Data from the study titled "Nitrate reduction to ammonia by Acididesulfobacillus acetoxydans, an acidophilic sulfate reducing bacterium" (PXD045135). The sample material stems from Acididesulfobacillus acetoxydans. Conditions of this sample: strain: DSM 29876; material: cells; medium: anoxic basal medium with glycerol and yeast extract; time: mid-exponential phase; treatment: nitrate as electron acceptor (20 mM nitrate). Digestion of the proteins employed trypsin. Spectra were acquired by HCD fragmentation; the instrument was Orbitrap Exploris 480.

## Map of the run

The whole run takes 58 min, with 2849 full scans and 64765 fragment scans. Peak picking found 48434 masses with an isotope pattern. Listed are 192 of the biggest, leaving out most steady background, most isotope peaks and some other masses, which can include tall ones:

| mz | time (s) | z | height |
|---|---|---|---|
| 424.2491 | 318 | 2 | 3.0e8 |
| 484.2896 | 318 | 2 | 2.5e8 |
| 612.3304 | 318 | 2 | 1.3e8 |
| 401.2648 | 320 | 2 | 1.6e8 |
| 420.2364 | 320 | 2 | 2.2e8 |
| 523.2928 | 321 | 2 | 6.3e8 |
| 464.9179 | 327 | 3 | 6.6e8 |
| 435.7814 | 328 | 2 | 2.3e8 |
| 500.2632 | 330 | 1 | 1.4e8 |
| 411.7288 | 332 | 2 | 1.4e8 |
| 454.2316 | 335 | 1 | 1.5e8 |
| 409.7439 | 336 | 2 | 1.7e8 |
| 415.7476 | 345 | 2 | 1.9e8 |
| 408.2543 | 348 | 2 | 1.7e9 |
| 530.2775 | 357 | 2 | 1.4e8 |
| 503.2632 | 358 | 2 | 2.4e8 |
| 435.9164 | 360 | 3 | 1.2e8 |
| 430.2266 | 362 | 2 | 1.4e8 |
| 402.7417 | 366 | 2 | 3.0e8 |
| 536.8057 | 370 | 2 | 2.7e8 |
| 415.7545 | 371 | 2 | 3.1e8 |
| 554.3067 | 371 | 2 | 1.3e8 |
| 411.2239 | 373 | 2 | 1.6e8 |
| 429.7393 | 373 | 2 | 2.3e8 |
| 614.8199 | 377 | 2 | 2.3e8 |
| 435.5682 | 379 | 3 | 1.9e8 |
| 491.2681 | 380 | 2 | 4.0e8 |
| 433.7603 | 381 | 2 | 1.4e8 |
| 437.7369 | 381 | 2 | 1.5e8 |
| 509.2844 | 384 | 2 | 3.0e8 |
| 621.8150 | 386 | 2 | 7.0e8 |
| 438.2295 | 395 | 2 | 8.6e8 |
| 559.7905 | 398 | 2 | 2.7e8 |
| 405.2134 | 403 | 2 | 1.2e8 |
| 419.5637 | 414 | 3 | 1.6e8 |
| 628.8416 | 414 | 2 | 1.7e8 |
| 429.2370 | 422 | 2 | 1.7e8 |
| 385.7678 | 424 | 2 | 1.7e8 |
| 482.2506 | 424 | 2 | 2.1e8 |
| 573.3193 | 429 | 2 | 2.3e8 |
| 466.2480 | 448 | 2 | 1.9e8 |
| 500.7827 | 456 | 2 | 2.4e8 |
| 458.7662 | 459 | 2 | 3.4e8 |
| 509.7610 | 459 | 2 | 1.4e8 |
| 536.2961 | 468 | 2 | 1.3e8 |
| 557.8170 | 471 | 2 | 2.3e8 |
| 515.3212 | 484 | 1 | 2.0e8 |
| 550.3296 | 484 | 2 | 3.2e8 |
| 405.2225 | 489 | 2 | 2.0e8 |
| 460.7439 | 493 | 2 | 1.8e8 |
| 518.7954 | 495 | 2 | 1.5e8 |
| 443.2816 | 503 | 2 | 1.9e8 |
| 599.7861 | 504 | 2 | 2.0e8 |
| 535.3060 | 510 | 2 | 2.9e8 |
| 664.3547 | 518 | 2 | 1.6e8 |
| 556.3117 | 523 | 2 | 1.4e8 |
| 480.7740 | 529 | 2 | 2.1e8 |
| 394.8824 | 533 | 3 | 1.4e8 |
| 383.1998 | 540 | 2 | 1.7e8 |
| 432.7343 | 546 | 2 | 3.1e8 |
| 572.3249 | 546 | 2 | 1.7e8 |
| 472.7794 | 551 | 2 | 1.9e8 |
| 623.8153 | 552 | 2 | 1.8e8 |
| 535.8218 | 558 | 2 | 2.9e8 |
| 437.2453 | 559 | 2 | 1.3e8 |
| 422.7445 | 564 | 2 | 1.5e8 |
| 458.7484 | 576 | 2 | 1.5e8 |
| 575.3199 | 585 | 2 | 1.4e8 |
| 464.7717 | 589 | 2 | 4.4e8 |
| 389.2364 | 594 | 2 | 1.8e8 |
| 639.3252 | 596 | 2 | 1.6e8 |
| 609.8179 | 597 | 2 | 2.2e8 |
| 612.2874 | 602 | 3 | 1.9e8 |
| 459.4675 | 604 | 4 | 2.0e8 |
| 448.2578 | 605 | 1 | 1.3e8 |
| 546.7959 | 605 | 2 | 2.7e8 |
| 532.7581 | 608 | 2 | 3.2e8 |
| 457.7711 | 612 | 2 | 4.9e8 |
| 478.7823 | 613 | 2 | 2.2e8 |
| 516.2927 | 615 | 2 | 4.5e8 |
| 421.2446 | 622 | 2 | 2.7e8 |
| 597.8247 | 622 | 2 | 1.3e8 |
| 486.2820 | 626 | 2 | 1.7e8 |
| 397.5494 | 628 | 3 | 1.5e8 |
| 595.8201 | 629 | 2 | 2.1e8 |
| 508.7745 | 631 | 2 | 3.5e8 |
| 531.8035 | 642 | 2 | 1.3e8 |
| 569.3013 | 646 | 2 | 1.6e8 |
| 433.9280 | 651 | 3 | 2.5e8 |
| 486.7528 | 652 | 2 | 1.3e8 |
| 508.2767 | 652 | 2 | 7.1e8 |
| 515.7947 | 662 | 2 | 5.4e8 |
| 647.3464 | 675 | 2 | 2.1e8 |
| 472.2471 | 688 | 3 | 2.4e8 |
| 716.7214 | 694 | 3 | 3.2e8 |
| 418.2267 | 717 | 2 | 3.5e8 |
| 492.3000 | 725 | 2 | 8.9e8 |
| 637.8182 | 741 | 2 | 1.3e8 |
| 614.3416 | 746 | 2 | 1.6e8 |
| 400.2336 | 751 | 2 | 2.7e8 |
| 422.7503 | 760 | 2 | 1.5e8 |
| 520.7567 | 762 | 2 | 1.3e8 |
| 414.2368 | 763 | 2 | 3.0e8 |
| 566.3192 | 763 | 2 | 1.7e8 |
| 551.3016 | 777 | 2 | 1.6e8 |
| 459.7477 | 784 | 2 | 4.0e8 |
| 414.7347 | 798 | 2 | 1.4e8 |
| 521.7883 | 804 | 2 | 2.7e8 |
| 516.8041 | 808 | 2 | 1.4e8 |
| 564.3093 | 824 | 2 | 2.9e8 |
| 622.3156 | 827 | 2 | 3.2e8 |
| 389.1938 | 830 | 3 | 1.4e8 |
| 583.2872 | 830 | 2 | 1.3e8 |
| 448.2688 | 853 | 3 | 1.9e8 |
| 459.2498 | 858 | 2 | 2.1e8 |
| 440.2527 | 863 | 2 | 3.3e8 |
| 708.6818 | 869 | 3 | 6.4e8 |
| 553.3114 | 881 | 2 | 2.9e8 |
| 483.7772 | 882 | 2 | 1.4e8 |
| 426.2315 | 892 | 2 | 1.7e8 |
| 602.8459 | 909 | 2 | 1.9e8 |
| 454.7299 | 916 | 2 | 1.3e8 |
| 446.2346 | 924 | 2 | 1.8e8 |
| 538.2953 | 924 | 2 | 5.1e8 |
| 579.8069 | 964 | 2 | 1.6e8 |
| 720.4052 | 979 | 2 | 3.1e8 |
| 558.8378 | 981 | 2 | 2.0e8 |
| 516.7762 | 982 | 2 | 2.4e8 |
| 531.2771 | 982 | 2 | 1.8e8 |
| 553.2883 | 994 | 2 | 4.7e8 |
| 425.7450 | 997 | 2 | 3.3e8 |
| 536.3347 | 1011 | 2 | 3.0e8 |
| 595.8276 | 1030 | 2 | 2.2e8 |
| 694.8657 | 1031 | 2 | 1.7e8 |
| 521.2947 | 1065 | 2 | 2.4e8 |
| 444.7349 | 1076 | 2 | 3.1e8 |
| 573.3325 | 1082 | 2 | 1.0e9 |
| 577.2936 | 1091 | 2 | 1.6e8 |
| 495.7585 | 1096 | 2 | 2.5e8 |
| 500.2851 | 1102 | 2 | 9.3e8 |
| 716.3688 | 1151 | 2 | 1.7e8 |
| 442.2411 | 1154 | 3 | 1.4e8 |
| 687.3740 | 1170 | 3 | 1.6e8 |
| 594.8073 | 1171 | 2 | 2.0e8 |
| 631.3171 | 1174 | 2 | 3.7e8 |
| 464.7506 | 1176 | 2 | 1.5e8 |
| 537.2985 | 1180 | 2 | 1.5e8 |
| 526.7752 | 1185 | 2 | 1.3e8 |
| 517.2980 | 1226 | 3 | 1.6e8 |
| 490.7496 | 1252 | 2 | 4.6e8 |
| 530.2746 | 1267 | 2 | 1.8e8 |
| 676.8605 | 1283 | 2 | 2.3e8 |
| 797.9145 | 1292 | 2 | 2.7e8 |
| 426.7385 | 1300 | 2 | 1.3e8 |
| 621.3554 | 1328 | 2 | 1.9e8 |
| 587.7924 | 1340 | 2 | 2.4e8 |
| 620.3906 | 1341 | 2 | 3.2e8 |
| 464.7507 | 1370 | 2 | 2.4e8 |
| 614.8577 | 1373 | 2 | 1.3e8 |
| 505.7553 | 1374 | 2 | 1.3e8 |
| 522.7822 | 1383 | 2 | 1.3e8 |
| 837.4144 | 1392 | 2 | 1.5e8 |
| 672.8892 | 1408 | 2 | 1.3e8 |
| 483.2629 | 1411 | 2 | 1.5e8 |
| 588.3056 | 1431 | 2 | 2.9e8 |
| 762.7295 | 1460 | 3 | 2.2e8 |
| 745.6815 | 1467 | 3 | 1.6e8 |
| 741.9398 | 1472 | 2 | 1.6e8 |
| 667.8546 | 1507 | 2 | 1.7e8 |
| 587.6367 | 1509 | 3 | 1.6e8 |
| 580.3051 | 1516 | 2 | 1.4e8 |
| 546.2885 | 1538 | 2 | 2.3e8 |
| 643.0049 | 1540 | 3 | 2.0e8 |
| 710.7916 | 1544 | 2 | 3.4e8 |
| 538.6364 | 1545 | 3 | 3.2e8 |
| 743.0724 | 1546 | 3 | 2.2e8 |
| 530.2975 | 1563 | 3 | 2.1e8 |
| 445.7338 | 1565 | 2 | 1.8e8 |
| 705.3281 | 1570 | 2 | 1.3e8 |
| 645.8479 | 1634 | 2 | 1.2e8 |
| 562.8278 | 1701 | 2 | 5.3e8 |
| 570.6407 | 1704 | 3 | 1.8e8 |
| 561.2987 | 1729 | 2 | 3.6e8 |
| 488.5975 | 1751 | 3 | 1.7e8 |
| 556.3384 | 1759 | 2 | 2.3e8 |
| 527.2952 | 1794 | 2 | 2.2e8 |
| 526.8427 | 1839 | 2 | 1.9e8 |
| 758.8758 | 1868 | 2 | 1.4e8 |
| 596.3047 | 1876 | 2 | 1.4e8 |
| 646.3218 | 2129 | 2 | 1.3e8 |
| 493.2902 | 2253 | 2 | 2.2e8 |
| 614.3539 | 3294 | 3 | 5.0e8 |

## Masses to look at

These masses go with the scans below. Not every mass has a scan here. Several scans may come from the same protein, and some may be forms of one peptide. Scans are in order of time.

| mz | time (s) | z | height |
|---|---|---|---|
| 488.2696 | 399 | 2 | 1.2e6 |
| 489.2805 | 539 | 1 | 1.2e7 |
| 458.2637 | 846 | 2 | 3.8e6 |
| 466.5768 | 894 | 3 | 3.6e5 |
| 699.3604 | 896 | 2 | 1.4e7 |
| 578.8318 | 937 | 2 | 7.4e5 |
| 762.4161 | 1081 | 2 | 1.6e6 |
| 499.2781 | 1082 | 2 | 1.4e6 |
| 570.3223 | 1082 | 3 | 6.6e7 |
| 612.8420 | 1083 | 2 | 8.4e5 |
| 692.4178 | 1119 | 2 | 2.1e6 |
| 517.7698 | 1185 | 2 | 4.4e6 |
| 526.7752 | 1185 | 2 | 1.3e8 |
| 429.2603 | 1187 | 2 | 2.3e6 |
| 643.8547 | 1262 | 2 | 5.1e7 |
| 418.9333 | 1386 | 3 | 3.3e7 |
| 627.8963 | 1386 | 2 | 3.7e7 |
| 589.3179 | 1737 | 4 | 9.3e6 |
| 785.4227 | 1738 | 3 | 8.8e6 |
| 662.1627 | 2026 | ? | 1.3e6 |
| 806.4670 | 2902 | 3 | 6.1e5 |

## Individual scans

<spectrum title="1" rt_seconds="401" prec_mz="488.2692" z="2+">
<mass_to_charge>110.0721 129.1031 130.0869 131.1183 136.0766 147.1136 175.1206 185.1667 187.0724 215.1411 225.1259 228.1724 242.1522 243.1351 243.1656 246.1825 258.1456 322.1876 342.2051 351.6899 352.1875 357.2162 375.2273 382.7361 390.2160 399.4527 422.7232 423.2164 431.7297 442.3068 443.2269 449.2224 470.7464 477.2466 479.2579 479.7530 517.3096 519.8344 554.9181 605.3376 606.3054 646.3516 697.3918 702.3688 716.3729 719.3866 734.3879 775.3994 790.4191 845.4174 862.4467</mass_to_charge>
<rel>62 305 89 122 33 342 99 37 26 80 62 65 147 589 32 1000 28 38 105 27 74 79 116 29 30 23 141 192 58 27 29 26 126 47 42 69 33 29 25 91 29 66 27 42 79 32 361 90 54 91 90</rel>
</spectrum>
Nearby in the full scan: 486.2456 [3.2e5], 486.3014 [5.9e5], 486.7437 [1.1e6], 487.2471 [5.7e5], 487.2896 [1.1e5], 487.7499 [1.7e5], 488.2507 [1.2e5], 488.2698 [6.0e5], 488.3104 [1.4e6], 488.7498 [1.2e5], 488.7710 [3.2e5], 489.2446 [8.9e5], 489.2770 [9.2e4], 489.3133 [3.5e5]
Matched peaks: 147.1136: y1+, 390.2160: y3+, 477.2466: y4+, 605.3376: y5+, 734.3879: y6+, 862.4467: y7+, 431.7297: y7++, 242.1522: b2+, 129.1031: y1-H2O+, 130.0869: y1-NH3+, 716.3729: y6-H2O+, 845.4174: y7-NH3+, 422.7232: y7-H2O++, 423.2164: y7-NH3++, 225.1259: b2-NH3+, 479.2579: prec-H2O++, 479.7530: prec-NH3++
First choice: LQEKSGWK (prob. 0.99)
Protein: CO dehydrogenase/acetyl-CoA synthase delta subunit, TIM barrel (DEACI_1303, A0A8S0VXF1)

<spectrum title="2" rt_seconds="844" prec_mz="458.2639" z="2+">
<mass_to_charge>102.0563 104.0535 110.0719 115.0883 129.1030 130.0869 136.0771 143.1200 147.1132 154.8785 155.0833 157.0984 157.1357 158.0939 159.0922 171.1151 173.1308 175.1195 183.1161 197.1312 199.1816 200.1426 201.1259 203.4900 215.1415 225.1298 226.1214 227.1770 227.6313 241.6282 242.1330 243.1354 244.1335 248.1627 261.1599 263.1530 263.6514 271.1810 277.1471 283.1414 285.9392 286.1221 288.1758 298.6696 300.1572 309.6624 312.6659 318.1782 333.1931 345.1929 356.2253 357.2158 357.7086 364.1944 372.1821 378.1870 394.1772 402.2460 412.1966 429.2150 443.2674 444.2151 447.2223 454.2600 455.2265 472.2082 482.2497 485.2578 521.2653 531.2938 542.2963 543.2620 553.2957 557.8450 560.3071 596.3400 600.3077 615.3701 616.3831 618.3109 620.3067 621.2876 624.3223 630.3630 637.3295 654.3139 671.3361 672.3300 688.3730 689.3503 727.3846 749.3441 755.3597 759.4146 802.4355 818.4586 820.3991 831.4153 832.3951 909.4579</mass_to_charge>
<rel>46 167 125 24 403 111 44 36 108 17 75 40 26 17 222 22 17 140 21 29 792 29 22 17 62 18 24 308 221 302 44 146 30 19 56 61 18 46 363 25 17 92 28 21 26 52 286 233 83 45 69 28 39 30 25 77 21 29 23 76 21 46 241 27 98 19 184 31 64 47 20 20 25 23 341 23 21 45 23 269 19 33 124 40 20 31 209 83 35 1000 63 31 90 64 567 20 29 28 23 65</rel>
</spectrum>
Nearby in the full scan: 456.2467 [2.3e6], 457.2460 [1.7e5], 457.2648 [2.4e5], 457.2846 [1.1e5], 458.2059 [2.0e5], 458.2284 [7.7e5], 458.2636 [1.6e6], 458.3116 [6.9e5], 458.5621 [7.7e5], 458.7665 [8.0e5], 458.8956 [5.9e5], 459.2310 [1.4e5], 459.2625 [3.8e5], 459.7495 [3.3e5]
Matched peaks: 147.1132: y1+, 261.1599: y2+, 318.1782: y3+, 447.2223: y4+, 560.3071: y5+, 689.3503: y6+, 802.4355: y7+, 227.1770: b2+, 129.1030: y1-H2O+, 130.0869: y1-NH3+, 244.1335: y2-NH3+, 429.2150: y4-H2O+, 542.2963: y5-H2O+, 671.3361: y6-H2O+, 672.3300: y6-NH3+, 199.1816: a2+, 215.1415: int. LE-CO, 243.1354: int. LE, 300.1572: int. IEG, 102.0563: imm(E)
First choice: ILEIEGNK (prob. 0.99)
Protein: 3-hydroxyacyl-[acyl-carrier-protein] dehydratase FabZ (fabZ, A0A8S0WKZ2)
Another precursor seems to contribute: RTSHAAMPGMWK, charge 3, m/z 458.23; its peaks: 333.1931: y2+, 345.1929: b3+, 482.2497: b4+, 618.3109: y5+, 624.3223: b6+

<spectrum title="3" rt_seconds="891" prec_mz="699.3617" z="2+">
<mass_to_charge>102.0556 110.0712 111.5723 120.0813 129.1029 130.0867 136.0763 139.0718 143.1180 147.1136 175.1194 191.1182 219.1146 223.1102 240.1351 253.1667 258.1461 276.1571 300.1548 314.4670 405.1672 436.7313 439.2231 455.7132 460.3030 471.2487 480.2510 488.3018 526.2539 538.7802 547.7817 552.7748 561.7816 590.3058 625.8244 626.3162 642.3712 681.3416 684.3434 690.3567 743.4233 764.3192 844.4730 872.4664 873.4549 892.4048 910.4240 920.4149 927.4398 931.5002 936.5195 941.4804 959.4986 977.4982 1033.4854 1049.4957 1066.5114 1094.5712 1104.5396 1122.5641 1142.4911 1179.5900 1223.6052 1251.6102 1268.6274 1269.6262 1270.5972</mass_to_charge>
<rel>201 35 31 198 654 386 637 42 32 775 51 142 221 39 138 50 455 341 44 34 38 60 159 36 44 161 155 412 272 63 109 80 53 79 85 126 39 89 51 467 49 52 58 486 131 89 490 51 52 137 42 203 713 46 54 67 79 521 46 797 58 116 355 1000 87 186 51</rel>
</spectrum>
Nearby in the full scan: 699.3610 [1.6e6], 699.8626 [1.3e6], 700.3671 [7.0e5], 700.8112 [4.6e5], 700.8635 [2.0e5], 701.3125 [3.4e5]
Matched peaks: 147.1136: y1+, 276.1571: y2+, 439.2231: y3+, 526.2539: y4+, 910.4240: y8+, 455.7132: y8++, 1066.5114: y9+, 1179.5900: y10+, 590.3058: y10++, 625.8244: y11++, 219.1146: b2+, 488.3018: b4+, 642.3712: b6+, 743.4233: b7+, 872.4664: b8+, 436.7313: b8++, 959.4986: b9+, 480.2510: b9++, 1122.5641: b10+, 561.7816: b10++, 1251.6102: b11+, 626.3162: b11++, 129.1029: y1-H2O+, 130.0867: y1-NH3+, 258.1461: y2-H2O+, 892.4048: y8-H2O+, 1049.4957: y9-NH3+, 941.4804: b9-H2O+, 471.2487: b9-H2O++, 1104.5396: b10-H2O+, 552.7748: b10-H2O++, 191.1182: a2+, 460.3030: a4+, 844.4730: a8+, 931.5002: a9+, 1094.5712: a10+, 1223.6052: a11+, 690.3567: prec-H2O++, 102.0556: imm(E), 120.0813: imm(F), 136.0763: imm(Y)
First choice: FALRPGTESYEK (prob. 0.99)
Protein: 3-hydroxyacyl-[acyl-carrier-protein] dehydratase FabZ (fabZ, A0A8S0WKZ2)

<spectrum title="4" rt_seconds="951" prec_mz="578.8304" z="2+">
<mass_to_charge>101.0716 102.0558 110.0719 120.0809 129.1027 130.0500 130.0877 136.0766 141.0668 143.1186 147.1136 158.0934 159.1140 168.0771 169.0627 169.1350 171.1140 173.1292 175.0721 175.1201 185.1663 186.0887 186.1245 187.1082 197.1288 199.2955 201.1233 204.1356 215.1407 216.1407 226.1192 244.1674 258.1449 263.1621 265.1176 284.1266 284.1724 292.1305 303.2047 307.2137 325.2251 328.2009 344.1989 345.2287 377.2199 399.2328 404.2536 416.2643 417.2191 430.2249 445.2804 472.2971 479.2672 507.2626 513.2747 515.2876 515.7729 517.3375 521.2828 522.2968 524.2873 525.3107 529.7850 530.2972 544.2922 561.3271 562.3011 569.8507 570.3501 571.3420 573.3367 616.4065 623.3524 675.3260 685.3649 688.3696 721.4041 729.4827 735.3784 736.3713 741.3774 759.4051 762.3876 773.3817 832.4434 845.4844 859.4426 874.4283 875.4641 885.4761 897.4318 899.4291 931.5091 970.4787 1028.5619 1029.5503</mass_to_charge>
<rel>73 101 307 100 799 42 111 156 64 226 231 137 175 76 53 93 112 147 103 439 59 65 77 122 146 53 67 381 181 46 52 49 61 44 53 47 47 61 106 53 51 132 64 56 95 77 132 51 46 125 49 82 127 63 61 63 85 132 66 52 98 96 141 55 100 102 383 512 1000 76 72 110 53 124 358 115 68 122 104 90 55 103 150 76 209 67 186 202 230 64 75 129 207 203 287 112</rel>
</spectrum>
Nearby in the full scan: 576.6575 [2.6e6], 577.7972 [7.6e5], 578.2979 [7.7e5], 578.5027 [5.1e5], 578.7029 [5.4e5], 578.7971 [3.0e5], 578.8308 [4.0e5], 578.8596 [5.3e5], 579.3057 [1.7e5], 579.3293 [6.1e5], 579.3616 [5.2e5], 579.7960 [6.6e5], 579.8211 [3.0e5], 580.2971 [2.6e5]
Matched peaks: 175.1201: y1+, 416.2643: y3+, 685.3649: y6+, 832.4434: y7+, 931.5091: y8+, 1028.5619: y9+, 325.2251: b3+, 472.2971: b4+, 158.0934: y1-NH3+, 399.2328: y3-NH3+, 513.2747: y4-H2O+, 307.2137: b3-H2O+, 101.0716: imm(Q), 120.0809: imm(F)
First choice: KPVFPGDQLR (prob. 0.99)
Protein: 3-hydroxyacyl-[acyl-carrier-protein] dehydratase FabZ (fabZ, A0A8S0WKZ2)
Another precursor seems to contribute: QGNKLVLTVGK, charge 2, m/z 578.86; its peaks: 147.1136: y1+, 186.0887: b2+, 204.1356: y2+, 303.2047: y3+, 404.2536: y4+, 517.3375: y5+, 616.4065: y6+

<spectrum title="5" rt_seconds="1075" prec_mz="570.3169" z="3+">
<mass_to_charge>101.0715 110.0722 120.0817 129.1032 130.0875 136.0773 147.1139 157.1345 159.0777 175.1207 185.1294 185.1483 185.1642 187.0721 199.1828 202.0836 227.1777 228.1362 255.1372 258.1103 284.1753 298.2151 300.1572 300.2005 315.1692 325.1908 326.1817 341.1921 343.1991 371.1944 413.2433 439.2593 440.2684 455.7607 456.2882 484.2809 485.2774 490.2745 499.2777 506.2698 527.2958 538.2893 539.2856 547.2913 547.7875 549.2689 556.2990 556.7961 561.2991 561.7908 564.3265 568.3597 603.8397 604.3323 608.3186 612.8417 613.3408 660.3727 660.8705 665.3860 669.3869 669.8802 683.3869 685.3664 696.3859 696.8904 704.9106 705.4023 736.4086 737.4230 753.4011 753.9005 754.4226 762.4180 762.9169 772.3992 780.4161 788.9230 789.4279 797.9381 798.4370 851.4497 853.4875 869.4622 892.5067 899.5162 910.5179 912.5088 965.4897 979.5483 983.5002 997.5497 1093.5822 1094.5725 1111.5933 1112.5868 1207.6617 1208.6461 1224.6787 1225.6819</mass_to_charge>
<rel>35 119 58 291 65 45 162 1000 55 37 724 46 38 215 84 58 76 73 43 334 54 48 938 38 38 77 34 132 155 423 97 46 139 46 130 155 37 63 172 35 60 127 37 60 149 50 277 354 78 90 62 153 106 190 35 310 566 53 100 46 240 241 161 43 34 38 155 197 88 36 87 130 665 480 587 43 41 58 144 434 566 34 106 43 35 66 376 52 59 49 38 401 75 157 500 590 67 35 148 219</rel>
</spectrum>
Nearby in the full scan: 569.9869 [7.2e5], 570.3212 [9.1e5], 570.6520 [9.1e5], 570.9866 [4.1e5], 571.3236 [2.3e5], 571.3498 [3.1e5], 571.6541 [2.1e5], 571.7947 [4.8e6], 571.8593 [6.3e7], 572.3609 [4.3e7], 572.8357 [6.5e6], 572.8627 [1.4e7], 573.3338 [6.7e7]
Matched peaks: 147.1139: y1+, 284.1753: y2+, 341.1921: y3+, 440.2684: y4+, 568.3597: y5+, 683.3869: y6+, 754.4226: y7+, 853.4875: y8+, 910.5179: y9+, 455.7607: y9++, 997.5497: y10+, 499.2777: y10++, 1111.5933: y11+, 556.2990: y11++, 1224.6787: y12+, 612.8417: y12++, 669.3869: y13++, 704.9106: y14++, 762.4180: y15++, 797.9381: y16++, 185.1294: b2+, 300.1572: b3+, 371.1944: b4+, 484.2809: b5+, 798.4370: b8+, 129.1032: y1-H2O+, 130.0875: y1-NH3+, 736.4086: y7-H2O+, 892.5067: y9-H2O+, 979.5483: y10-H2O+, 490.2745: y10-H2O++, 1093.5822: y11-H2O+, 1094.5725: y11-NH3+, 547.2913: y11-H2O++, 547.7875: y11-NH3++, 1207.6617: y12-NH3+, 603.8397: y12-H2O++, 604.3323: y12-NH3++, 660.3727: y13-H2O++, 660.8705: y13-NH3++, 696.3859: y14-NH3++, 753.9005: y15-NH3++, 788.9230: y16-H2O++, 789.4279: y16-NH3++, 157.1345: a2+, 343.1991: a4+, 159.0777: int. AD-CO, 187.0721: int. AD, 199.1828: int. LL-CO, 202.0836: int. NS, 227.1777: int. LL, 228.1362: int. LN, 258.1103: int. ADA, 298.2151: int. ALL, 315.1692: int. LNS, 413.2433: int. DALL, 110.0722: imm(H), 556.7961: y11++ isotope, 613.3408: y12++ isotope, 696.8904: y14-NH3++ isotope, 762.9169: y15++ isotope, 1112.5868: y11+ isotope, 1225.6819: y12+ isotope
First choice: IADALLNSGVADKVGHK selected as M+1 (prob. 0.90)
Protein: CO dehydrogenase/acetyl-CoA synthase delta subunit, TIM barrel (DEACI_1303, A0A8S0VXF1)

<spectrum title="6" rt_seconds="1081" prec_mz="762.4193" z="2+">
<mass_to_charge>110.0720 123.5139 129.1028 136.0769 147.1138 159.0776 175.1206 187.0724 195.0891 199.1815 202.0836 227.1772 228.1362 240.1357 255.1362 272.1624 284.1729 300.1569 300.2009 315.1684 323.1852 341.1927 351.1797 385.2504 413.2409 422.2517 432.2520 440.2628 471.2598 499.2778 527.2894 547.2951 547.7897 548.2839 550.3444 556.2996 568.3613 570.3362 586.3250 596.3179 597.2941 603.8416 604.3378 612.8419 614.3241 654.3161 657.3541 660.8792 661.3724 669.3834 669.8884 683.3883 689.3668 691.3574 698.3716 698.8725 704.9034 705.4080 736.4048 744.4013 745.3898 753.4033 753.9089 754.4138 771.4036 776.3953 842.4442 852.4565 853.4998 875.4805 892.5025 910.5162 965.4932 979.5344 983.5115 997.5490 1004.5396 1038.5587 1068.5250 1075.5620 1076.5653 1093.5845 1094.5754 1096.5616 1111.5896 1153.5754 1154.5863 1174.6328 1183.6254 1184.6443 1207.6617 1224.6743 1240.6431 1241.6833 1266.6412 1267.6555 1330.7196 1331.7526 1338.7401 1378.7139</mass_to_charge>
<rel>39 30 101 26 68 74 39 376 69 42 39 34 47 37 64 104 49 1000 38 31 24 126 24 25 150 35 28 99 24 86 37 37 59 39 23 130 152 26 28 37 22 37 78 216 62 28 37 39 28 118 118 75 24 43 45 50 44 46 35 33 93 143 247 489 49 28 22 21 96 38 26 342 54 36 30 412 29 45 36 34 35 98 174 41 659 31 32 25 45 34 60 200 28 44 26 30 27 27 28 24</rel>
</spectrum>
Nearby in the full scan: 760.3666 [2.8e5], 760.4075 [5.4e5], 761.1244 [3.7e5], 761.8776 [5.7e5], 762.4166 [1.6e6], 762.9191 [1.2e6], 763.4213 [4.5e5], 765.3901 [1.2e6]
Matched peaks: 147.1138: y1+, 284.1729: y2+, 341.1927: y3+, 440.2628: y4+, 568.3613: y5+, 683.3883: y6+, 853.4998: y8+, 910.5162: y9+, 997.5490: y10+, 499.2778: y10++, 1111.5896: y11+, 556.2996: y11++, 1224.6743: y12+, 612.8419: y12++, 669.3834: y13++, 704.9034: y14++, 187.0724: b2+, 300.1569: b3+, 413.2409: b4+, 527.2894: b5+, 614.3241: b6+, 1183.6254: b12+, 689.3668: b14++, 129.1028: y1-H2O+, 323.1852: y3-H2O+, 422.2517: y4-H2O+, 736.4048: y7-H2O+, 892.5025: y9-H2O+, 979.5344: y10-H2O+, 1093.5845: y11-H2O+, 1094.5754: y11-NH3+, 547.2951: y11-H2O++, 547.7897: y11-NH3++, 1207.6617: y12-NH3+, 603.8416: y12-H2O++, 660.8792: y13-NH3++, 597.2941: b6-NH3+, 654.3161: b7-NH3+, 159.0776: a2+, 272.1624: a3+, 586.3250: a6+, 753.4033: prec-H2O++, 753.9089: prec-NH3++, 195.0891: int. GH, 199.1815: int. LL-CO, 202.0836: int. NS, 227.1772: int. LL, 228.1362: int. LN, 315.1684: int. LNS, 110.0720: imm(H), 669.8884: y13++ isotope, 705.4080: y14++ isotope
First choice: DALLNSGVADKVGHK (prob. 0.99)
Protein: CO dehydrogenase/acetyl-CoA synthase delta subunit, TIM barrel (DEACI_1303, A0A8S0VXF1)

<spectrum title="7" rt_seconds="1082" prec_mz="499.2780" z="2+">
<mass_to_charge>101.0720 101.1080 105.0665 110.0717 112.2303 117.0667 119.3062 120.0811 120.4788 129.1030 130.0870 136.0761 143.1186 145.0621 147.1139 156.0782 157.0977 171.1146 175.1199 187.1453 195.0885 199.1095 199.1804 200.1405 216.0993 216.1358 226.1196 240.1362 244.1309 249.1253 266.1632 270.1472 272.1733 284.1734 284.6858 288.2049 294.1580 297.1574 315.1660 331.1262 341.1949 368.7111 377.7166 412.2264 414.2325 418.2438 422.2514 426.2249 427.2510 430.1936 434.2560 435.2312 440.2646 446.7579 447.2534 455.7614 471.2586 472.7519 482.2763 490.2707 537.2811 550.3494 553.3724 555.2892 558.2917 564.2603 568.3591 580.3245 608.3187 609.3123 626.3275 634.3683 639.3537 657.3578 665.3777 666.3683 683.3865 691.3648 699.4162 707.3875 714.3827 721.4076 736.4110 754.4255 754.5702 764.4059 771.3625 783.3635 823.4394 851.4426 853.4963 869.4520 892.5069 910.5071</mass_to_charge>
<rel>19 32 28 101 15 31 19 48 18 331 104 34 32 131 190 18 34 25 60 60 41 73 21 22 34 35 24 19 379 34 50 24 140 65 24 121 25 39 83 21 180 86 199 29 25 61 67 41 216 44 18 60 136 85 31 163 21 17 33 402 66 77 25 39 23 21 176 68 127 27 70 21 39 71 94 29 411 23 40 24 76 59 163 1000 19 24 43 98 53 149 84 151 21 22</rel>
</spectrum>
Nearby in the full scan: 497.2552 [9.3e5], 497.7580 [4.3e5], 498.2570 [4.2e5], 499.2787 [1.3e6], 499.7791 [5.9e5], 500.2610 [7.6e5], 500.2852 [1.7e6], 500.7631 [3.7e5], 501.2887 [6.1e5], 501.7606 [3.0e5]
Compared with scan 6, the neutral mass is about 526.28 Da lighter. The two peak together, so the shorter may have broken off the longer in the ion source. Shared peaks include that scan's y1+, y2+, y3+, y4+, y5+, y6+ and y8+. Moved by the same mass, divided by the ion's charge: scan 6's b12+ to 657.3578 (b7+ here), b14++ to 426.2249 (b9++ here).
Matched peaks: 147.1139: y1+, 284.1734: y2+, 341.1949: y3+, 440.2646: y4+, 568.3591: y5+, 284.6858: y5++, 683.3865: y6+, 754.4255: y7+, 377.7166: y7++, 853.4963: y8+, 427.2510: y8++, 455.7614: y9++, 145.0621: b2+, 244.1309: b3+, 315.1660: b4+, 430.1936: b5+, 558.2917: b6+, 657.3578: b7+, 714.3827: b8+, 851.4426: b9+, 426.2249: b9++, 129.1030: y1-H2O+, 130.0870: y1-NH3+, 266.1632: y2-H2O+, 422.2514: y4-H2O+, 665.3777: y6-H2O+, 736.4110: y7-H2O+, 368.7111: y7-H2O++, 418.2438: y8-H2O++, 892.5069: y9-H2O+, 446.7579: y9-H2O++, 447.2534: y9-NH3++, 226.1196: b3-H2O+, 297.1574: b4-H2O+, 639.3537: b7-H2O+, 117.0667: a2+, 216.1358: a3+, 490.2707: prec-H2O++, 143.1186: int. VA-CO, 157.0977: int. GV, 171.1146: int. VA, 195.0885: int. GH, 294.1580: int. VGH, 101.1080: imm(K), 110.0717: imm(H)
First choice: SGVADKVGHK (prob. 0.99)
Protein: CO dehydrogenase/acetyl-CoA synthase delta subunit, TIM barrel (DEACI_1303, A0A8S0VXF1)

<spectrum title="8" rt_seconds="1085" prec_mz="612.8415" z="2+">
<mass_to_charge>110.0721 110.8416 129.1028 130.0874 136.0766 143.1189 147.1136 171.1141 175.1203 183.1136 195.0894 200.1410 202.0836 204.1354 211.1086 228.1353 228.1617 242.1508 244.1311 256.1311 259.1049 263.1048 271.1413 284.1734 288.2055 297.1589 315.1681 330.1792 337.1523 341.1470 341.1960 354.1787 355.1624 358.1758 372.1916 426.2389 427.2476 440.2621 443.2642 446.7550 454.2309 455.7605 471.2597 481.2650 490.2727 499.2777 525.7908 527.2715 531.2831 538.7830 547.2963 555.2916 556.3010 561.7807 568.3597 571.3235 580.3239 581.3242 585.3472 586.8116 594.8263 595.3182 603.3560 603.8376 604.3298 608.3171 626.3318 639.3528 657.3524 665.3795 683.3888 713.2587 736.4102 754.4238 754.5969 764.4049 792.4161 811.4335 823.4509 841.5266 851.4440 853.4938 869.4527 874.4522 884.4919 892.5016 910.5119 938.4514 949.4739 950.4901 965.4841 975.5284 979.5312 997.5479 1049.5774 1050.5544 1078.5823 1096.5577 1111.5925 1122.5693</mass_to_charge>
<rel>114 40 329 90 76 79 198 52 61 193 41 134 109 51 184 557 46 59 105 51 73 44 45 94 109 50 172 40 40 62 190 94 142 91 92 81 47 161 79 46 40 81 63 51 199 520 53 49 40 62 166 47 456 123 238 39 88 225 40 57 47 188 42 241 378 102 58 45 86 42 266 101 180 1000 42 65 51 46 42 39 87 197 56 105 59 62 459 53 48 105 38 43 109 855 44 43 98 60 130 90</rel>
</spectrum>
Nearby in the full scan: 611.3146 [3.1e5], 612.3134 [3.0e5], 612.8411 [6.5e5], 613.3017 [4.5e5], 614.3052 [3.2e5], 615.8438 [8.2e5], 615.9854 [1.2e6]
Compared with scan 7, this peptide measures about 227.13 Da heavier. The two peak together, so the shorter may have broken off the longer in the ion source. Shared peaks include that scan's y3+, y4+, y5+, y6+, y7+, y8+, y8++ and y9++. Moved by the same mass: scan 7's b2+ to 372.1916 (b4+ here), b3+ to 471.2597 (b5+ here), b7+ to 884.4919 (b9+ here), b9+ to 1078.5823 (b11+ here).
Matched peaks: 147.1136: y1+, 284.1734: y2+, 341.1960: y3+, 440.2621: y4+, 568.3597: y5+, 683.3888: y6+, 754.4238: y7+, 853.4938: y8+, 427.2476: y8++, 910.5119: y9+, 455.7605: y9++, 997.5479: y10+, 499.2777: y10++, 1111.5925: y11+, 556.3010: y11++, 228.1353: b2+, 315.1681: b3+, 372.1916: b4+, 471.2597: b5+, 884.4919: b9+, 1078.5823: b11+, 129.1028: y1-H2O+, 130.0874: y1-NH3+, 665.3795: y6-H2O+, 736.4102: y7-H2O+, 892.5016: y9-H2O+, 446.7550: y9-H2O++, 979.5312: y10-H2O+, 490.2727: y10-H2O++, 547.2963: y11-H2O++, 211.1086: b2-NH3+, 297.1589: b3-H2O+, 354.1787: b4-H2O+, 355.1624: b4-NH3+, 454.2309: b5-NH3+, 200.1410: a2+, 443.2642: a5+, 603.8376: prec-H2O++, 604.3298: prec-NH3++, 143.1189: int. VA-CO, 171.1141: int. VA, 195.0894: int. GH, 202.0836: int. NS, 244.1311: int. DK, 259.1049: int. NSG, 358.1758: int. NSGV, 110.0721: imm(H)
First choice: LNSGVADKVGHK (prob. 0.99)
Protein: CO dehydrogenase/acetyl-CoA synthase delta subunit, TIM barrel (DEACI_1303, A0A8S0VXF1)

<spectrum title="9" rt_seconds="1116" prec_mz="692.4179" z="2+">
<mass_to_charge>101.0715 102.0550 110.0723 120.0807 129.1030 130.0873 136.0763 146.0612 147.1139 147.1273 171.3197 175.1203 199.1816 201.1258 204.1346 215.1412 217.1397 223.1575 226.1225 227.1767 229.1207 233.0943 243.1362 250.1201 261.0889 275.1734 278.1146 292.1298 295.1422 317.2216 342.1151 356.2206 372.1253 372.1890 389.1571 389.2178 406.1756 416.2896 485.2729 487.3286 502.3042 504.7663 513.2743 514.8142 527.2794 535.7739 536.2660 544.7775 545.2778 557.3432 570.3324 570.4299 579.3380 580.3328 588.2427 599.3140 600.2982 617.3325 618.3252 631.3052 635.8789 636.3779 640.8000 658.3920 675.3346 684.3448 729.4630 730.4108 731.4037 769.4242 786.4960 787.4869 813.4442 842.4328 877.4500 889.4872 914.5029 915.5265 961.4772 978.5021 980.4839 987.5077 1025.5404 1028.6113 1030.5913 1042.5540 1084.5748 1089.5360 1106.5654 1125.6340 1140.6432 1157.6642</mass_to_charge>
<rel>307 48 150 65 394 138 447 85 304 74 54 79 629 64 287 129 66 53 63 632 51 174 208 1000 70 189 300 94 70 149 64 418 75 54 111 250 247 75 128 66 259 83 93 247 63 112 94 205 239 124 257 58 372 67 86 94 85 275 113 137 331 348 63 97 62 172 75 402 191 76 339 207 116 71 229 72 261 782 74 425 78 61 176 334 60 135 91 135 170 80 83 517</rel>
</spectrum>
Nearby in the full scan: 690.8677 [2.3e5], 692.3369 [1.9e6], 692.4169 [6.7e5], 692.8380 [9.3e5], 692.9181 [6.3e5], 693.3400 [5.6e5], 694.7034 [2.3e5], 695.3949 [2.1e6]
Compared with scan 2, the neutral mass is about 468.31 Da heavier. Recurring here: scan 2's b2+ and y1+. Moved by the same mass: scan 2's y2+ to 729.4630 (y7+ here), y3+ to 786.4960 (y8+ here), y4+ to 915.5265 (y9+ here), y5+ to 1028.6113 (y10+ here), y6+ to 1157.6642 (y11+ here).
Matched peaks: 147.1139: y1+, 317.2216: y3+, 416.2896: y4+, 487.3286: y5+, 729.4630: y7+, 786.4960: y8+, 915.5265: y9+, 1028.6113: y10+, 514.8142: y10++, 1157.6642: y11+, 579.3380: y11++, 635.8789: y12++, 227.1767: b2+, 356.2206: b3+, 769.4242: b7+, 129.1030: y1-H2O+, 130.0873: y1-NH3+, 1140.6432: y11-NH3+, 570.3324: y11-H2O++, 580.3328: b5-H2O+, 199.1816: a2+, 102.0550: imm(E), 636.3779: y12++ isotope
First choice: ILEIEGNKAVGIK (prob. 0.99)
Protein: 3-hydroxyacyl-[acyl-carrier-protein] dehydratase FabZ (fabZ, A0A8S0WKZ2)
Another precursor seems to contribute: NYQTM[Oxidation]LDLNAGK, charge 2, m/z 692.34; its peaks: 204.1346: y2+, 275.1734: y3+, 278.1146: b2+, 389.2178: y4+, 406.1756: b3+, 502.3042: y5+, 617.3325: y6+, 877.4500: y8+, 978.5021: y9+, 1106.5654: y10+

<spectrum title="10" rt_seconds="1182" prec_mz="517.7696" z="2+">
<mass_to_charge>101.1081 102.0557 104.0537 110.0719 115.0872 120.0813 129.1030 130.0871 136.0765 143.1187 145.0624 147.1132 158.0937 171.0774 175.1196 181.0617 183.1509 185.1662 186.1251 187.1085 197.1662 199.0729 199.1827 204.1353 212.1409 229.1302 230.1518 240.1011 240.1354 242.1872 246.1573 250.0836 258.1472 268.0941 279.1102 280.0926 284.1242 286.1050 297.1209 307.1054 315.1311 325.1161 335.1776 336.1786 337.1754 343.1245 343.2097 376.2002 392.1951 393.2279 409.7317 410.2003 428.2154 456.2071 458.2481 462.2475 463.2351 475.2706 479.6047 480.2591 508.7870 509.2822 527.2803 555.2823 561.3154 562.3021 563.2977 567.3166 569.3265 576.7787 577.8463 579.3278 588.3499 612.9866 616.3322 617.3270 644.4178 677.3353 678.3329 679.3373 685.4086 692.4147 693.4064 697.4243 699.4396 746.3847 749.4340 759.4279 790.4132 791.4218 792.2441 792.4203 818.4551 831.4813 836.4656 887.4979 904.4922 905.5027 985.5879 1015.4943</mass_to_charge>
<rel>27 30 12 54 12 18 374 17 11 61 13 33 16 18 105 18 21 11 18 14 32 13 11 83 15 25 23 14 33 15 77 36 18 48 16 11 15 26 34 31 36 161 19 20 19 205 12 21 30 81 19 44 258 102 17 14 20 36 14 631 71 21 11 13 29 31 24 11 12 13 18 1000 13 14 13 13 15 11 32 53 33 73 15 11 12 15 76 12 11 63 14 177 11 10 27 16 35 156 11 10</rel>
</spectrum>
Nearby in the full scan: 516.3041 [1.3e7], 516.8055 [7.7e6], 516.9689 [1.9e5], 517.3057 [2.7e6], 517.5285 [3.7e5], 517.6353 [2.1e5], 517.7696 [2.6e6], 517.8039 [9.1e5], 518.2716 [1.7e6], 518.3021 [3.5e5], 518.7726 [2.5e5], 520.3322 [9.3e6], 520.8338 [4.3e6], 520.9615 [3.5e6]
Matched peaks: 175.1196: y1+, 246.1573: y2+, 393.2279: y3+, 480.2591: y4+, 579.3278: y5+, 692.4147: y6+, 749.4340: y7+, 836.4656: y8+, 462.2475: y9++, 199.0729: b2+, 286.1050: b3+, 343.1245: b4+, 456.2071: b5+, 555.2823: b6+, 158.0937: y1-NH3+, 229.1302: y2-NH3+, 376.2002: y3-NH3+, 463.2351: y4-NH3+, 561.3154: y5-H2O+, 562.3021: y5-NH3+, 818.4551: y8-H2O+, 409.7317: y8-H2O++, 181.0617: b2-H2O+, 268.0941: b3-H2O+, 325.1161: b4-H2O+, 171.0774: a2+, 315.1311: a4+, 428.2154: a5+, 145.0624: int. SG, 187.1085: int. VS, 240.1354: int. SGI-H2O, 258.1472: int. SGI, 102.0557: imm(E), 120.0813: imm(F)
First choice: [Glu->pyro-Glu]-ESSGIVSFAR (prob. 0.70)
Protein: CO dehydrogenase/acetyl-CoA synthase delta subunit, TIM barrel (DEACI_1303, A0A8S0VXF1), if the peptide is right

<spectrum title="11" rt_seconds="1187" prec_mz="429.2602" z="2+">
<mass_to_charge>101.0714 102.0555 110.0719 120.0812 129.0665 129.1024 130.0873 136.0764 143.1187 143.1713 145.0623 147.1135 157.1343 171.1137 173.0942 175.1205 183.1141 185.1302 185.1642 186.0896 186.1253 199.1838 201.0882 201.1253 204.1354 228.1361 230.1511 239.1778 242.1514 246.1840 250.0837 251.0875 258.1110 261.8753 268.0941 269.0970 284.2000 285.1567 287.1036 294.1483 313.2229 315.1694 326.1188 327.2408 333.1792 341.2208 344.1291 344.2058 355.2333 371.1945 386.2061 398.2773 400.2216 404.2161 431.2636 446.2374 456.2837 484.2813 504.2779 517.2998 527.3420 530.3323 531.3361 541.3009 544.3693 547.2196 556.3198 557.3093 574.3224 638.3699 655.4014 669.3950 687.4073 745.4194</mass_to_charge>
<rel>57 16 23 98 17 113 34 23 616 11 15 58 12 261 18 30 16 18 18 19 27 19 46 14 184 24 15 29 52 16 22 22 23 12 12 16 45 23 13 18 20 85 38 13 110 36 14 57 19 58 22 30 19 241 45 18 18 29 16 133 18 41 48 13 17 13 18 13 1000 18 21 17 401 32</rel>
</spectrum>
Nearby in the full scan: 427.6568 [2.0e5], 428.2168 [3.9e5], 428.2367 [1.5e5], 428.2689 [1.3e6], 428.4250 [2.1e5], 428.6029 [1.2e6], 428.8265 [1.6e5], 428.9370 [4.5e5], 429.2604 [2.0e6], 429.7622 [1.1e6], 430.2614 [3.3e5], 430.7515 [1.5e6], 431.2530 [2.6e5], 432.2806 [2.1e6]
Matched peaks: 147.1135: y1+, 204.1354: y2+, 333.1792: y3+, 404.2161: y4+, 517.2998: y5+, 574.3224: y6+, 687.4073: y7+, 344.2058: y7++, 171.1137: b2+, 284.2000: b3+, 341.2208: b4+, 129.1024: y1-H2O+, 130.0873: y1-NH3+, 186.1253: y2-H2O+, 315.1694: y3-H2O+, 386.2061: y4-H2O+, 669.3950: y7-H2O+, 143.1187: a2+, 313.2229: a4+, 157.1343: int. IA-CO, 173.0942: int. AE-CO, 185.1302: int. IA, 201.0882: int. AE, 242.1514: int. GIA, 258.1110: int. AEG, 355.2333: int. IGIA, 371.1945: int. GIAE, 102.0555: imm(E)
First choice: GLIGIAEGK (prob. 0.99)
Protein: 3-hydroxyacyl-[acyl-carrier-protein] dehydratase FabZ (fabZ, A0A8S0WKZ2)

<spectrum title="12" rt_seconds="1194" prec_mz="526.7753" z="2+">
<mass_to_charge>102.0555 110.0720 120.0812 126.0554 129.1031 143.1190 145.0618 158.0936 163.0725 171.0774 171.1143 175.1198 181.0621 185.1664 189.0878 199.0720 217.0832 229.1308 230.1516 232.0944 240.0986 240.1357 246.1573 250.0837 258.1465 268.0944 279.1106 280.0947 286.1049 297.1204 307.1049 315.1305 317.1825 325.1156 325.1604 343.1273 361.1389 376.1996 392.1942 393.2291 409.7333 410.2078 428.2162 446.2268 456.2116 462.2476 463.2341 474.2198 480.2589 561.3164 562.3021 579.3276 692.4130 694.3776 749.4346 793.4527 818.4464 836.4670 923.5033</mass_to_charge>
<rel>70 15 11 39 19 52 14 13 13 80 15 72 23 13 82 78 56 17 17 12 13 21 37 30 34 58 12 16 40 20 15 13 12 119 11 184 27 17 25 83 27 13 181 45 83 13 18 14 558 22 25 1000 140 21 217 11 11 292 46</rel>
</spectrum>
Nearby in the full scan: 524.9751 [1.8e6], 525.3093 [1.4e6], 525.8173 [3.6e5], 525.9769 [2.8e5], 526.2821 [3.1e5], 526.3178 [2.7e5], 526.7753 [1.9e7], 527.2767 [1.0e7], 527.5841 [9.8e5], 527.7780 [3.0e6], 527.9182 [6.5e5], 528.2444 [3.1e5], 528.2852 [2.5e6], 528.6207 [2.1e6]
Matched peaks: 175.1198: y1+, 246.1573: y2+, 393.2291: y3+, 480.2589: y4+, 579.3276: y5+, 692.4130: y6+, 749.4346: y7+, 836.4670: y8+, 923.5033: y9+, 217.0832: b2+, 361.1389: b4+, 474.2198: b5+, 158.0936: y1-NH3+, 229.1308: y2-NH3+, 376.1996: y3-NH3+, 462.2476: y4-H2O+, 463.2341: y4-NH3+, 561.3164: y5-H2O+, 562.3021: y5-NH3+, 409.7333: y8-H2O++, 199.0720: b2-H2O+, 286.1049: b3-H2O+, 343.1273: b4-H2O+, 456.2116: b5-H2O+, 102.0555: a1+, 189.0878: a2+, 446.2268: a5+, 143.1190: int. GI-CO, 145.0618: int. SG, 171.1143: int. GI, 232.0944: int. SSG, 240.1357: int. SGI-H2O, 258.1465: int. SGI, 120.0812: imm(F)
First choice: ESSGIVSFAR (prob. 0.99)
Protein: CO dehydrogenase/acetyl-CoA synthase delta subunit, TIM barrel (DEACI_1303, A0A8S0VXF1)

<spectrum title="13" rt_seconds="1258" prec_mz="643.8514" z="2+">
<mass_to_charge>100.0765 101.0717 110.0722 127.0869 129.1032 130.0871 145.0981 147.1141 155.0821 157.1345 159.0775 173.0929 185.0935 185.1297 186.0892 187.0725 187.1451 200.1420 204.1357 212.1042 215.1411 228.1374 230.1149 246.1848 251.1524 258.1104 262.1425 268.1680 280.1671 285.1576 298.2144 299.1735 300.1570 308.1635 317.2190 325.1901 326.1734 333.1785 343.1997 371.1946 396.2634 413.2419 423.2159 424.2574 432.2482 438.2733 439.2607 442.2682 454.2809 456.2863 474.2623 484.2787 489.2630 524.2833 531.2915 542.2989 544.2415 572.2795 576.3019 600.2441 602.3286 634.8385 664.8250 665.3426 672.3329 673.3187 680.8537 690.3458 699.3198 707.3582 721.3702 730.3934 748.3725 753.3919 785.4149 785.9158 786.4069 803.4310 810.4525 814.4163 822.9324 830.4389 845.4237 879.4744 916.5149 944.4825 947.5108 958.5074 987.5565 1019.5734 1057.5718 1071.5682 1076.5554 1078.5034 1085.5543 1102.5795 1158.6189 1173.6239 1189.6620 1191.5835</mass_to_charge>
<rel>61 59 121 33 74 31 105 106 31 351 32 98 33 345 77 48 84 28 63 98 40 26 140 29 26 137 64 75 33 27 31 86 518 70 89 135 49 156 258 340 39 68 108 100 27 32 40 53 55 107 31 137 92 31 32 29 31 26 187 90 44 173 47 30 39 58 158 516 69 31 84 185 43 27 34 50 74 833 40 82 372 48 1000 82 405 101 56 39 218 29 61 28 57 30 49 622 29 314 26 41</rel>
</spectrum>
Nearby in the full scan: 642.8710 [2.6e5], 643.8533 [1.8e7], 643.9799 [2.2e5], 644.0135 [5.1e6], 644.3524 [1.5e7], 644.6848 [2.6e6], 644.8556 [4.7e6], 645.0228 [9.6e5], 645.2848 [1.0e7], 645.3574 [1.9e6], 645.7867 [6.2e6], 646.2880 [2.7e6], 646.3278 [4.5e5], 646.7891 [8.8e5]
Matched peaks: 147.1141: y1+, 262.1425: y2+, 333.1785: y3+, 432.2482: y4+, 576.3019: y6+, 690.3458: y7+, 803.4310: y8+, 916.5149: y9+, 987.5565: y10+, 1102.5795: y11+, 1173.6239: y12+, 185.1297: b2+, 300.1570: b3+, 371.1946: b4+, 484.2787: b5+, 129.1032: y1-H2O+, 130.0871: y1-NH3+, 672.3329: y7-H2O+, 673.3187: y7-NH3+, 785.4149: y8-H2O+, 786.4069: y8-NH3+, 1085.5543: y11-NH3+, 157.1345: a2+, 456.2863: a5+, 159.0775: int. AD-CO, 187.0725: int. AD, 200.1420: int. LN-CO, 228.1374: int. LN, 258.1104: int. ADA, 298.2144: int. ALL, 413.2419: int. DALL
First choice: IADALLNSGVADK (prob. 0.99)
Protein: CO dehydrogenase/acetyl-CoA synthase delta subunit, TIM barrel (DEACI_1303, A0A8S0VXF1)
Another precursor seems to contribute: QTLVPGMNAEVK, charge 2, m/z 643.85; its peaks: 230.1149: b2+, 246.1848: y2+, 343.1997: b3+, 442.2682: b4+, 748.3725: y7+, 845.4237: y8+, 1057.5718: y10+, 1158.6189: y11+

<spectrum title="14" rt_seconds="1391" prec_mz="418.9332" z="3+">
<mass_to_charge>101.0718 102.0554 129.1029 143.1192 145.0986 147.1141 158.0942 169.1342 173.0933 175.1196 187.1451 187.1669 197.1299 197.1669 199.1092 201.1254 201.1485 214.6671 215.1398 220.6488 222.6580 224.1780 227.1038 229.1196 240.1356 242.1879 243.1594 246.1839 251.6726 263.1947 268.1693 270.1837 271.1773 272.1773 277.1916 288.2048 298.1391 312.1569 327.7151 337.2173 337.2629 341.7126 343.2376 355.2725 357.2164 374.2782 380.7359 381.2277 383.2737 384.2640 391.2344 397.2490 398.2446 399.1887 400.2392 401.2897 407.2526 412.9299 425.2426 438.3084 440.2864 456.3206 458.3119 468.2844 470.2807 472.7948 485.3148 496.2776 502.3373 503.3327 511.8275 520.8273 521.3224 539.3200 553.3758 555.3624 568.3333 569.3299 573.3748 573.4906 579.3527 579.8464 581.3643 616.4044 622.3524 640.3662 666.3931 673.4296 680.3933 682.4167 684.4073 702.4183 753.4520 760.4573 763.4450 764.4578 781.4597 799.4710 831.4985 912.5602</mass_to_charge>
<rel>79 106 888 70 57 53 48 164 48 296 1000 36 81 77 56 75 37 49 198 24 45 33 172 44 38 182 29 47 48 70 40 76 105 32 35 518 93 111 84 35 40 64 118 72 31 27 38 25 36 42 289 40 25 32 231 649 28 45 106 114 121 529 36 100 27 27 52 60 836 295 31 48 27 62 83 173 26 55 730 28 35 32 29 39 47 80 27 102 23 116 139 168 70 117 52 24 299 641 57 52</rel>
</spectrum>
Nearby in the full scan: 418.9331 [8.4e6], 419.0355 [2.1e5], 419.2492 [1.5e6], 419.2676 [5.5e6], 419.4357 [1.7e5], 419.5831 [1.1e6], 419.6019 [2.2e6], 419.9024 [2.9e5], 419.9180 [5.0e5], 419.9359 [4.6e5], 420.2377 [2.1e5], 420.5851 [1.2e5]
Matched peaks: 175.1196: y1+, 288.2048: y2+, 401.2897: y3+, 201.1485: y3++, 502.3373: y4+, 251.6726: y4++, 573.3748: y5+, 702.4183: y6+, 799.4710: y7+, 400.2392: y7++, 912.5602: y8+, 520.8273: y9++, 215.1398: b2+, 343.2376: b3+, 456.3206: b4+, 553.3758: b5+, 277.1916: b5++, 682.4167: b6+, 341.7126: b6++, 753.4520: b7+, 158.0942: y1-NH3+, 271.1773: y2-NH3+, 384.2640: y3-NH3+, 485.3148: y4-NH3+, 243.1594: y4-NH3++, 555.3624: y5-H2O+, 684.4073: y6-H2O+, 781.4597: y7-H2O+, 391.2344: y7-H2O++, 511.8275: y9-H2O++, 197.1299: b2-H2O+, 438.3084: b4-H2O+, 187.1451: a2+, 412.9299: prec-H2O+++, 145.0986: int. AT-CO, 173.0933: int. AT, 199.1092: int. PE-CO, 227.1038: int. PE, 242.1879: int. LK, 298.1391: int. PEA, 355.2725: int. LKI, 399.1887: int. PEAT, 468.2844: int. KIPE, 102.0554: imm(E)
First choice: TLKIPEATIIR (prob. 0.99)
Protein: Redox-sensing transcriptional repressor Rex (rex, A0A8S0WKK6)

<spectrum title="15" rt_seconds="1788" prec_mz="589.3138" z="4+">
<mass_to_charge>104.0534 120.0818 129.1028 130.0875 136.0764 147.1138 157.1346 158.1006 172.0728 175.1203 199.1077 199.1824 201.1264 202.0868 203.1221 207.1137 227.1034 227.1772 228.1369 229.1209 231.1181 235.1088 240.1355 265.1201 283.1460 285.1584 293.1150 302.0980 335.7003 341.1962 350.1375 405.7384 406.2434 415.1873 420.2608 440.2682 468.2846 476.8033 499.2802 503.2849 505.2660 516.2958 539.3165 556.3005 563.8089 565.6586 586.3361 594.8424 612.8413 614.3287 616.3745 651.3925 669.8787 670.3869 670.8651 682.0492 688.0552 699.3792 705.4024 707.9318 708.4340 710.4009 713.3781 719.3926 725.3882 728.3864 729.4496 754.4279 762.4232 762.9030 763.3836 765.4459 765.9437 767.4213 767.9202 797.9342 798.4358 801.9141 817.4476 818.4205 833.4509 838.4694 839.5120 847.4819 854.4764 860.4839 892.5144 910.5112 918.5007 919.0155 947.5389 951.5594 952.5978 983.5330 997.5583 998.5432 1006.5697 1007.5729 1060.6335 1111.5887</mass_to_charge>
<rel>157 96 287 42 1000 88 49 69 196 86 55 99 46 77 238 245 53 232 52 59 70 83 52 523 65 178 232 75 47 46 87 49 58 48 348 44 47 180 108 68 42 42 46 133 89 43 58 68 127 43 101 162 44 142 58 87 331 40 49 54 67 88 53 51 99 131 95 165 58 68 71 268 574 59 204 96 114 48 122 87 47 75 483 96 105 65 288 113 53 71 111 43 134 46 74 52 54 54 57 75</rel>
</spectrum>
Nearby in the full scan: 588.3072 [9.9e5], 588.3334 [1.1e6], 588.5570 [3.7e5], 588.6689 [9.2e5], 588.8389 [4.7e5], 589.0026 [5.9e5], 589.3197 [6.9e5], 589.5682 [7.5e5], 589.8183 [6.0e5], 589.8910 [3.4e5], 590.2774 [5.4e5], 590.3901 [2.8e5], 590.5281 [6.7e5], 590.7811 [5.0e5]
Compared with scan 6, this peptide measures about 830.40 Da heavier. Recurring here: scan 6's y3+, y4+, y9+, y10+, y10++, y11+, y11++ and y12++.
Matched peaks: 147.1138: y1+, 341.1962: y3+, 440.2682: y4+, 754.4279: y7+, 910.5112: y9+, 997.5583: y10+, 499.2802: y10++, 1111.5887: y11+, 556.3005: y11++, 612.8413: y12++, 762.4232: y15++, 797.9342: y16++, 854.4764: y17++, 688.0552: y20+++, 293.1150: b2+, 129.1028: y1-H2O+, 130.0875: y1-NH3+, 892.5144: y9-H2O+, 998.5432: b19-H2O++, 265.1201: a2+, 228.1369: int. GVA, 468.2846: int. PEKI, 136.0764: imm(Y), 798.4358: y16++ isotope
First choice: YEPEKIADALLNSGVADKVGHK (prob. 0.90)
Protein: CO dehydrogenase/acetyl-CoA synthase delta subunit, TIM barrel (DEACI_1303, A0A8S0VXF1)

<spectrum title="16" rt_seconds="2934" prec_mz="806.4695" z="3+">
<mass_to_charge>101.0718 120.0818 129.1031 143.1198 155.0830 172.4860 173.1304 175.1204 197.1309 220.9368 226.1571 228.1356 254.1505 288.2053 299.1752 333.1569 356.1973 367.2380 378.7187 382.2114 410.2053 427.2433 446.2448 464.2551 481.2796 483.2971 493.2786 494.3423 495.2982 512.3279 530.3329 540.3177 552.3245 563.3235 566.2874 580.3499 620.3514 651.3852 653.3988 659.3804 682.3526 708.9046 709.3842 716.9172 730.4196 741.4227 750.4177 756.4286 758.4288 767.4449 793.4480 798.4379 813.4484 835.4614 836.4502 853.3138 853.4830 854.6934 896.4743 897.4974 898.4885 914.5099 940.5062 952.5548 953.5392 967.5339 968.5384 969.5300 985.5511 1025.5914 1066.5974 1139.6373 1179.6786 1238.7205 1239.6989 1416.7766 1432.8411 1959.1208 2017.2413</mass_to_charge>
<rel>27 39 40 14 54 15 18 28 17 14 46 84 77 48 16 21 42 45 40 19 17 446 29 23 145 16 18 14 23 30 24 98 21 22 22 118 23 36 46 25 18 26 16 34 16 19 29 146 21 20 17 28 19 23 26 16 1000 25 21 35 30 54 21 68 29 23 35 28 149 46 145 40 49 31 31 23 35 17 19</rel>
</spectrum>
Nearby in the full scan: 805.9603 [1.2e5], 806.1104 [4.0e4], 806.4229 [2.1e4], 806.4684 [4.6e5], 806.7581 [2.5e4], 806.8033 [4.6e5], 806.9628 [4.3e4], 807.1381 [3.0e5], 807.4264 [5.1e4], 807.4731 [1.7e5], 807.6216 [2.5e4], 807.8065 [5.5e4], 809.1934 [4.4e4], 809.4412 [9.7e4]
Matched peaks: 175.1204: y1+, 288.2053: y2+, 530.3329: y4+, 659.3804: y5+, 756.4286: y6+, 378.7187: y6++, 853.4830: y7+, 427.2433: y7++, 952.5548: y8+, 1066.5974: y9+, 1179.6786: y10+, 1432.8411: y13+, 716.9172: y13++, 228.1356: b3+, 356.1973: b4+, 540.3177: b6+, 653.3988: b7+, 767.4449: b8+, 914.5099: b9+, 985.5511: b10+, 1139.6373: b12+, 512.3279: y4-H2O+, 836.4502: y7-NH3+, 410.2053: b5-NH3+, 750.4177: b8-NH3+, 897.4974: b9-NH3+, 967.5339: b10-H2O+, 968.5384: b10-NH3+, 101.0718: a2+, 155.0830: int. PG, 197.1309: int. VP, 254.1505: int. PGV, 299.1752: int. VQA, 333.1569: int. NFA, 367.2380: int. PGVL, 446.2448: int. LNFA, 481.2796: int. PGVLN, 566.2874: int. PPEIE, 580.3499: int. PGVLNV, 120.0818: imm(F)
First choice: AGVQAILNFAPGVLNVPPEIELR (prob. 0.90)
Protein: Redox-sensing transcriptional repressor Rex (rex, A0A8S0WKK6)

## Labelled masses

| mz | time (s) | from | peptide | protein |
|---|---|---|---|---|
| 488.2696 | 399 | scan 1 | LQEKSGWK | CO dehydrogenase/acetyl-CoA synthase delta subunit, TIM barrel (A0A8S0VXF1) |
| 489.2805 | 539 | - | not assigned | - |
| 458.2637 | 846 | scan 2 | ILEIEGNK | fabZ |
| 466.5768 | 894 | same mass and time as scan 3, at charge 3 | FALRPGTESYEK | fabZ |
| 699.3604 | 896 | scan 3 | FALRPGTESYEK | fabZ |
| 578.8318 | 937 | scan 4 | KPVFPGDQLR | fabZ |
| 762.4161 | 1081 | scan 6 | DALLNSGVADKVGHK | CO dehydrogenase/acetyl-CoA synthase delta subunit, TIM barrel (A0A8S0VXF1) |
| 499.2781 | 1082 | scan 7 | SGVADKVGHK | CO dehydrogenase/acetyl-CoA synthase delta subunit, TIM barrel (A0A8S0VXF1) |
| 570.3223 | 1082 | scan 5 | IADALLNSGVADKVGHK selected as M+1 | CO dehydrogenase/acetyl-CoA synthase delta subunit, TIM barrel (A0A8S0VXF1) |
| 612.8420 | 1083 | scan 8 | LNSGVADKVGHK | CO dehydrogenase/acetyl-CoA synthase delta subunit, TIM barrel (A0A8S0VXF1) |
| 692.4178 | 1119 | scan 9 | ILEIEGNKAVGIK | fabZ |
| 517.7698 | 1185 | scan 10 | [Glu->pyro-Glu]-ESSGIVSFAR (uncertain) | CO dehydrogenase/acetyl-CoA synthase delta subunit, TIM barrel (A0A8S0VXF1), if the peptide is right |
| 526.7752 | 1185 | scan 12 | ESSGIVSFAR | CO dehydrogenase/acetyl-CoA synthase delta subunit, TIM barrel (A0A8S0VXF1) |
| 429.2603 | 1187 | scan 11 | GLIGIAEGK | fabZ |
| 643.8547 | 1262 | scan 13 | IADALLNSGVADK | CO dehydrogenase/acetyl-CoA synthase delta subunit, TIM barrel (A0A8S0VXF1) |
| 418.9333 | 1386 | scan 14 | TLKIPEATIIR | rex |
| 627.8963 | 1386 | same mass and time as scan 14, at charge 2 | TLKIPEATIIR | rex |
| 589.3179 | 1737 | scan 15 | YEPEKIADALLNSGVADKVGHK | CO dehydrogenase/acetyl-CoA synthase delta subunit, TIM barrel (A0A8S0VXF1) |
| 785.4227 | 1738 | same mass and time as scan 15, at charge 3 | YEPEKIADALLNSGVADKVGHK | CO dehydrogenase/acetyl-CoA synthase delta subunit, TIM barrel (A0A8S0VXF1) |
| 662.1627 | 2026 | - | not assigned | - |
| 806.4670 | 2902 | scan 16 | AGVQAILNFAPGVLNVPPEIELR | rex |

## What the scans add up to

- Scans 1, 5, 6, 7, 8, 12, 13 and 15: 8 peptides of CO dehydrogenase/acetyl-CoA synthase delta subunit, TIM barrel (DEACI_1303, A0A8S0VXF1). These scans cover residues 379-400, 415-422 and 429-438 of its 443 residues. Scan 10 may belong here too.
- Scans 2, 3, 4, 9 and 11: 5 peptides of 3-hydroxyacyl-[acyl-carrier-protein] dehydratase FabZ (fabZ, A0A8S0WKZ2). These scans cover residues 23-35, 94-103, 113-121 and 136-147 of its 147 residues.
- Scans 14 and 16: 2 peptides of Redox-sensing transcriptional repressor Rex (rex, A0A8S0WKK6). These scans cover residues 32-42 and 197-219 of its 239 residues.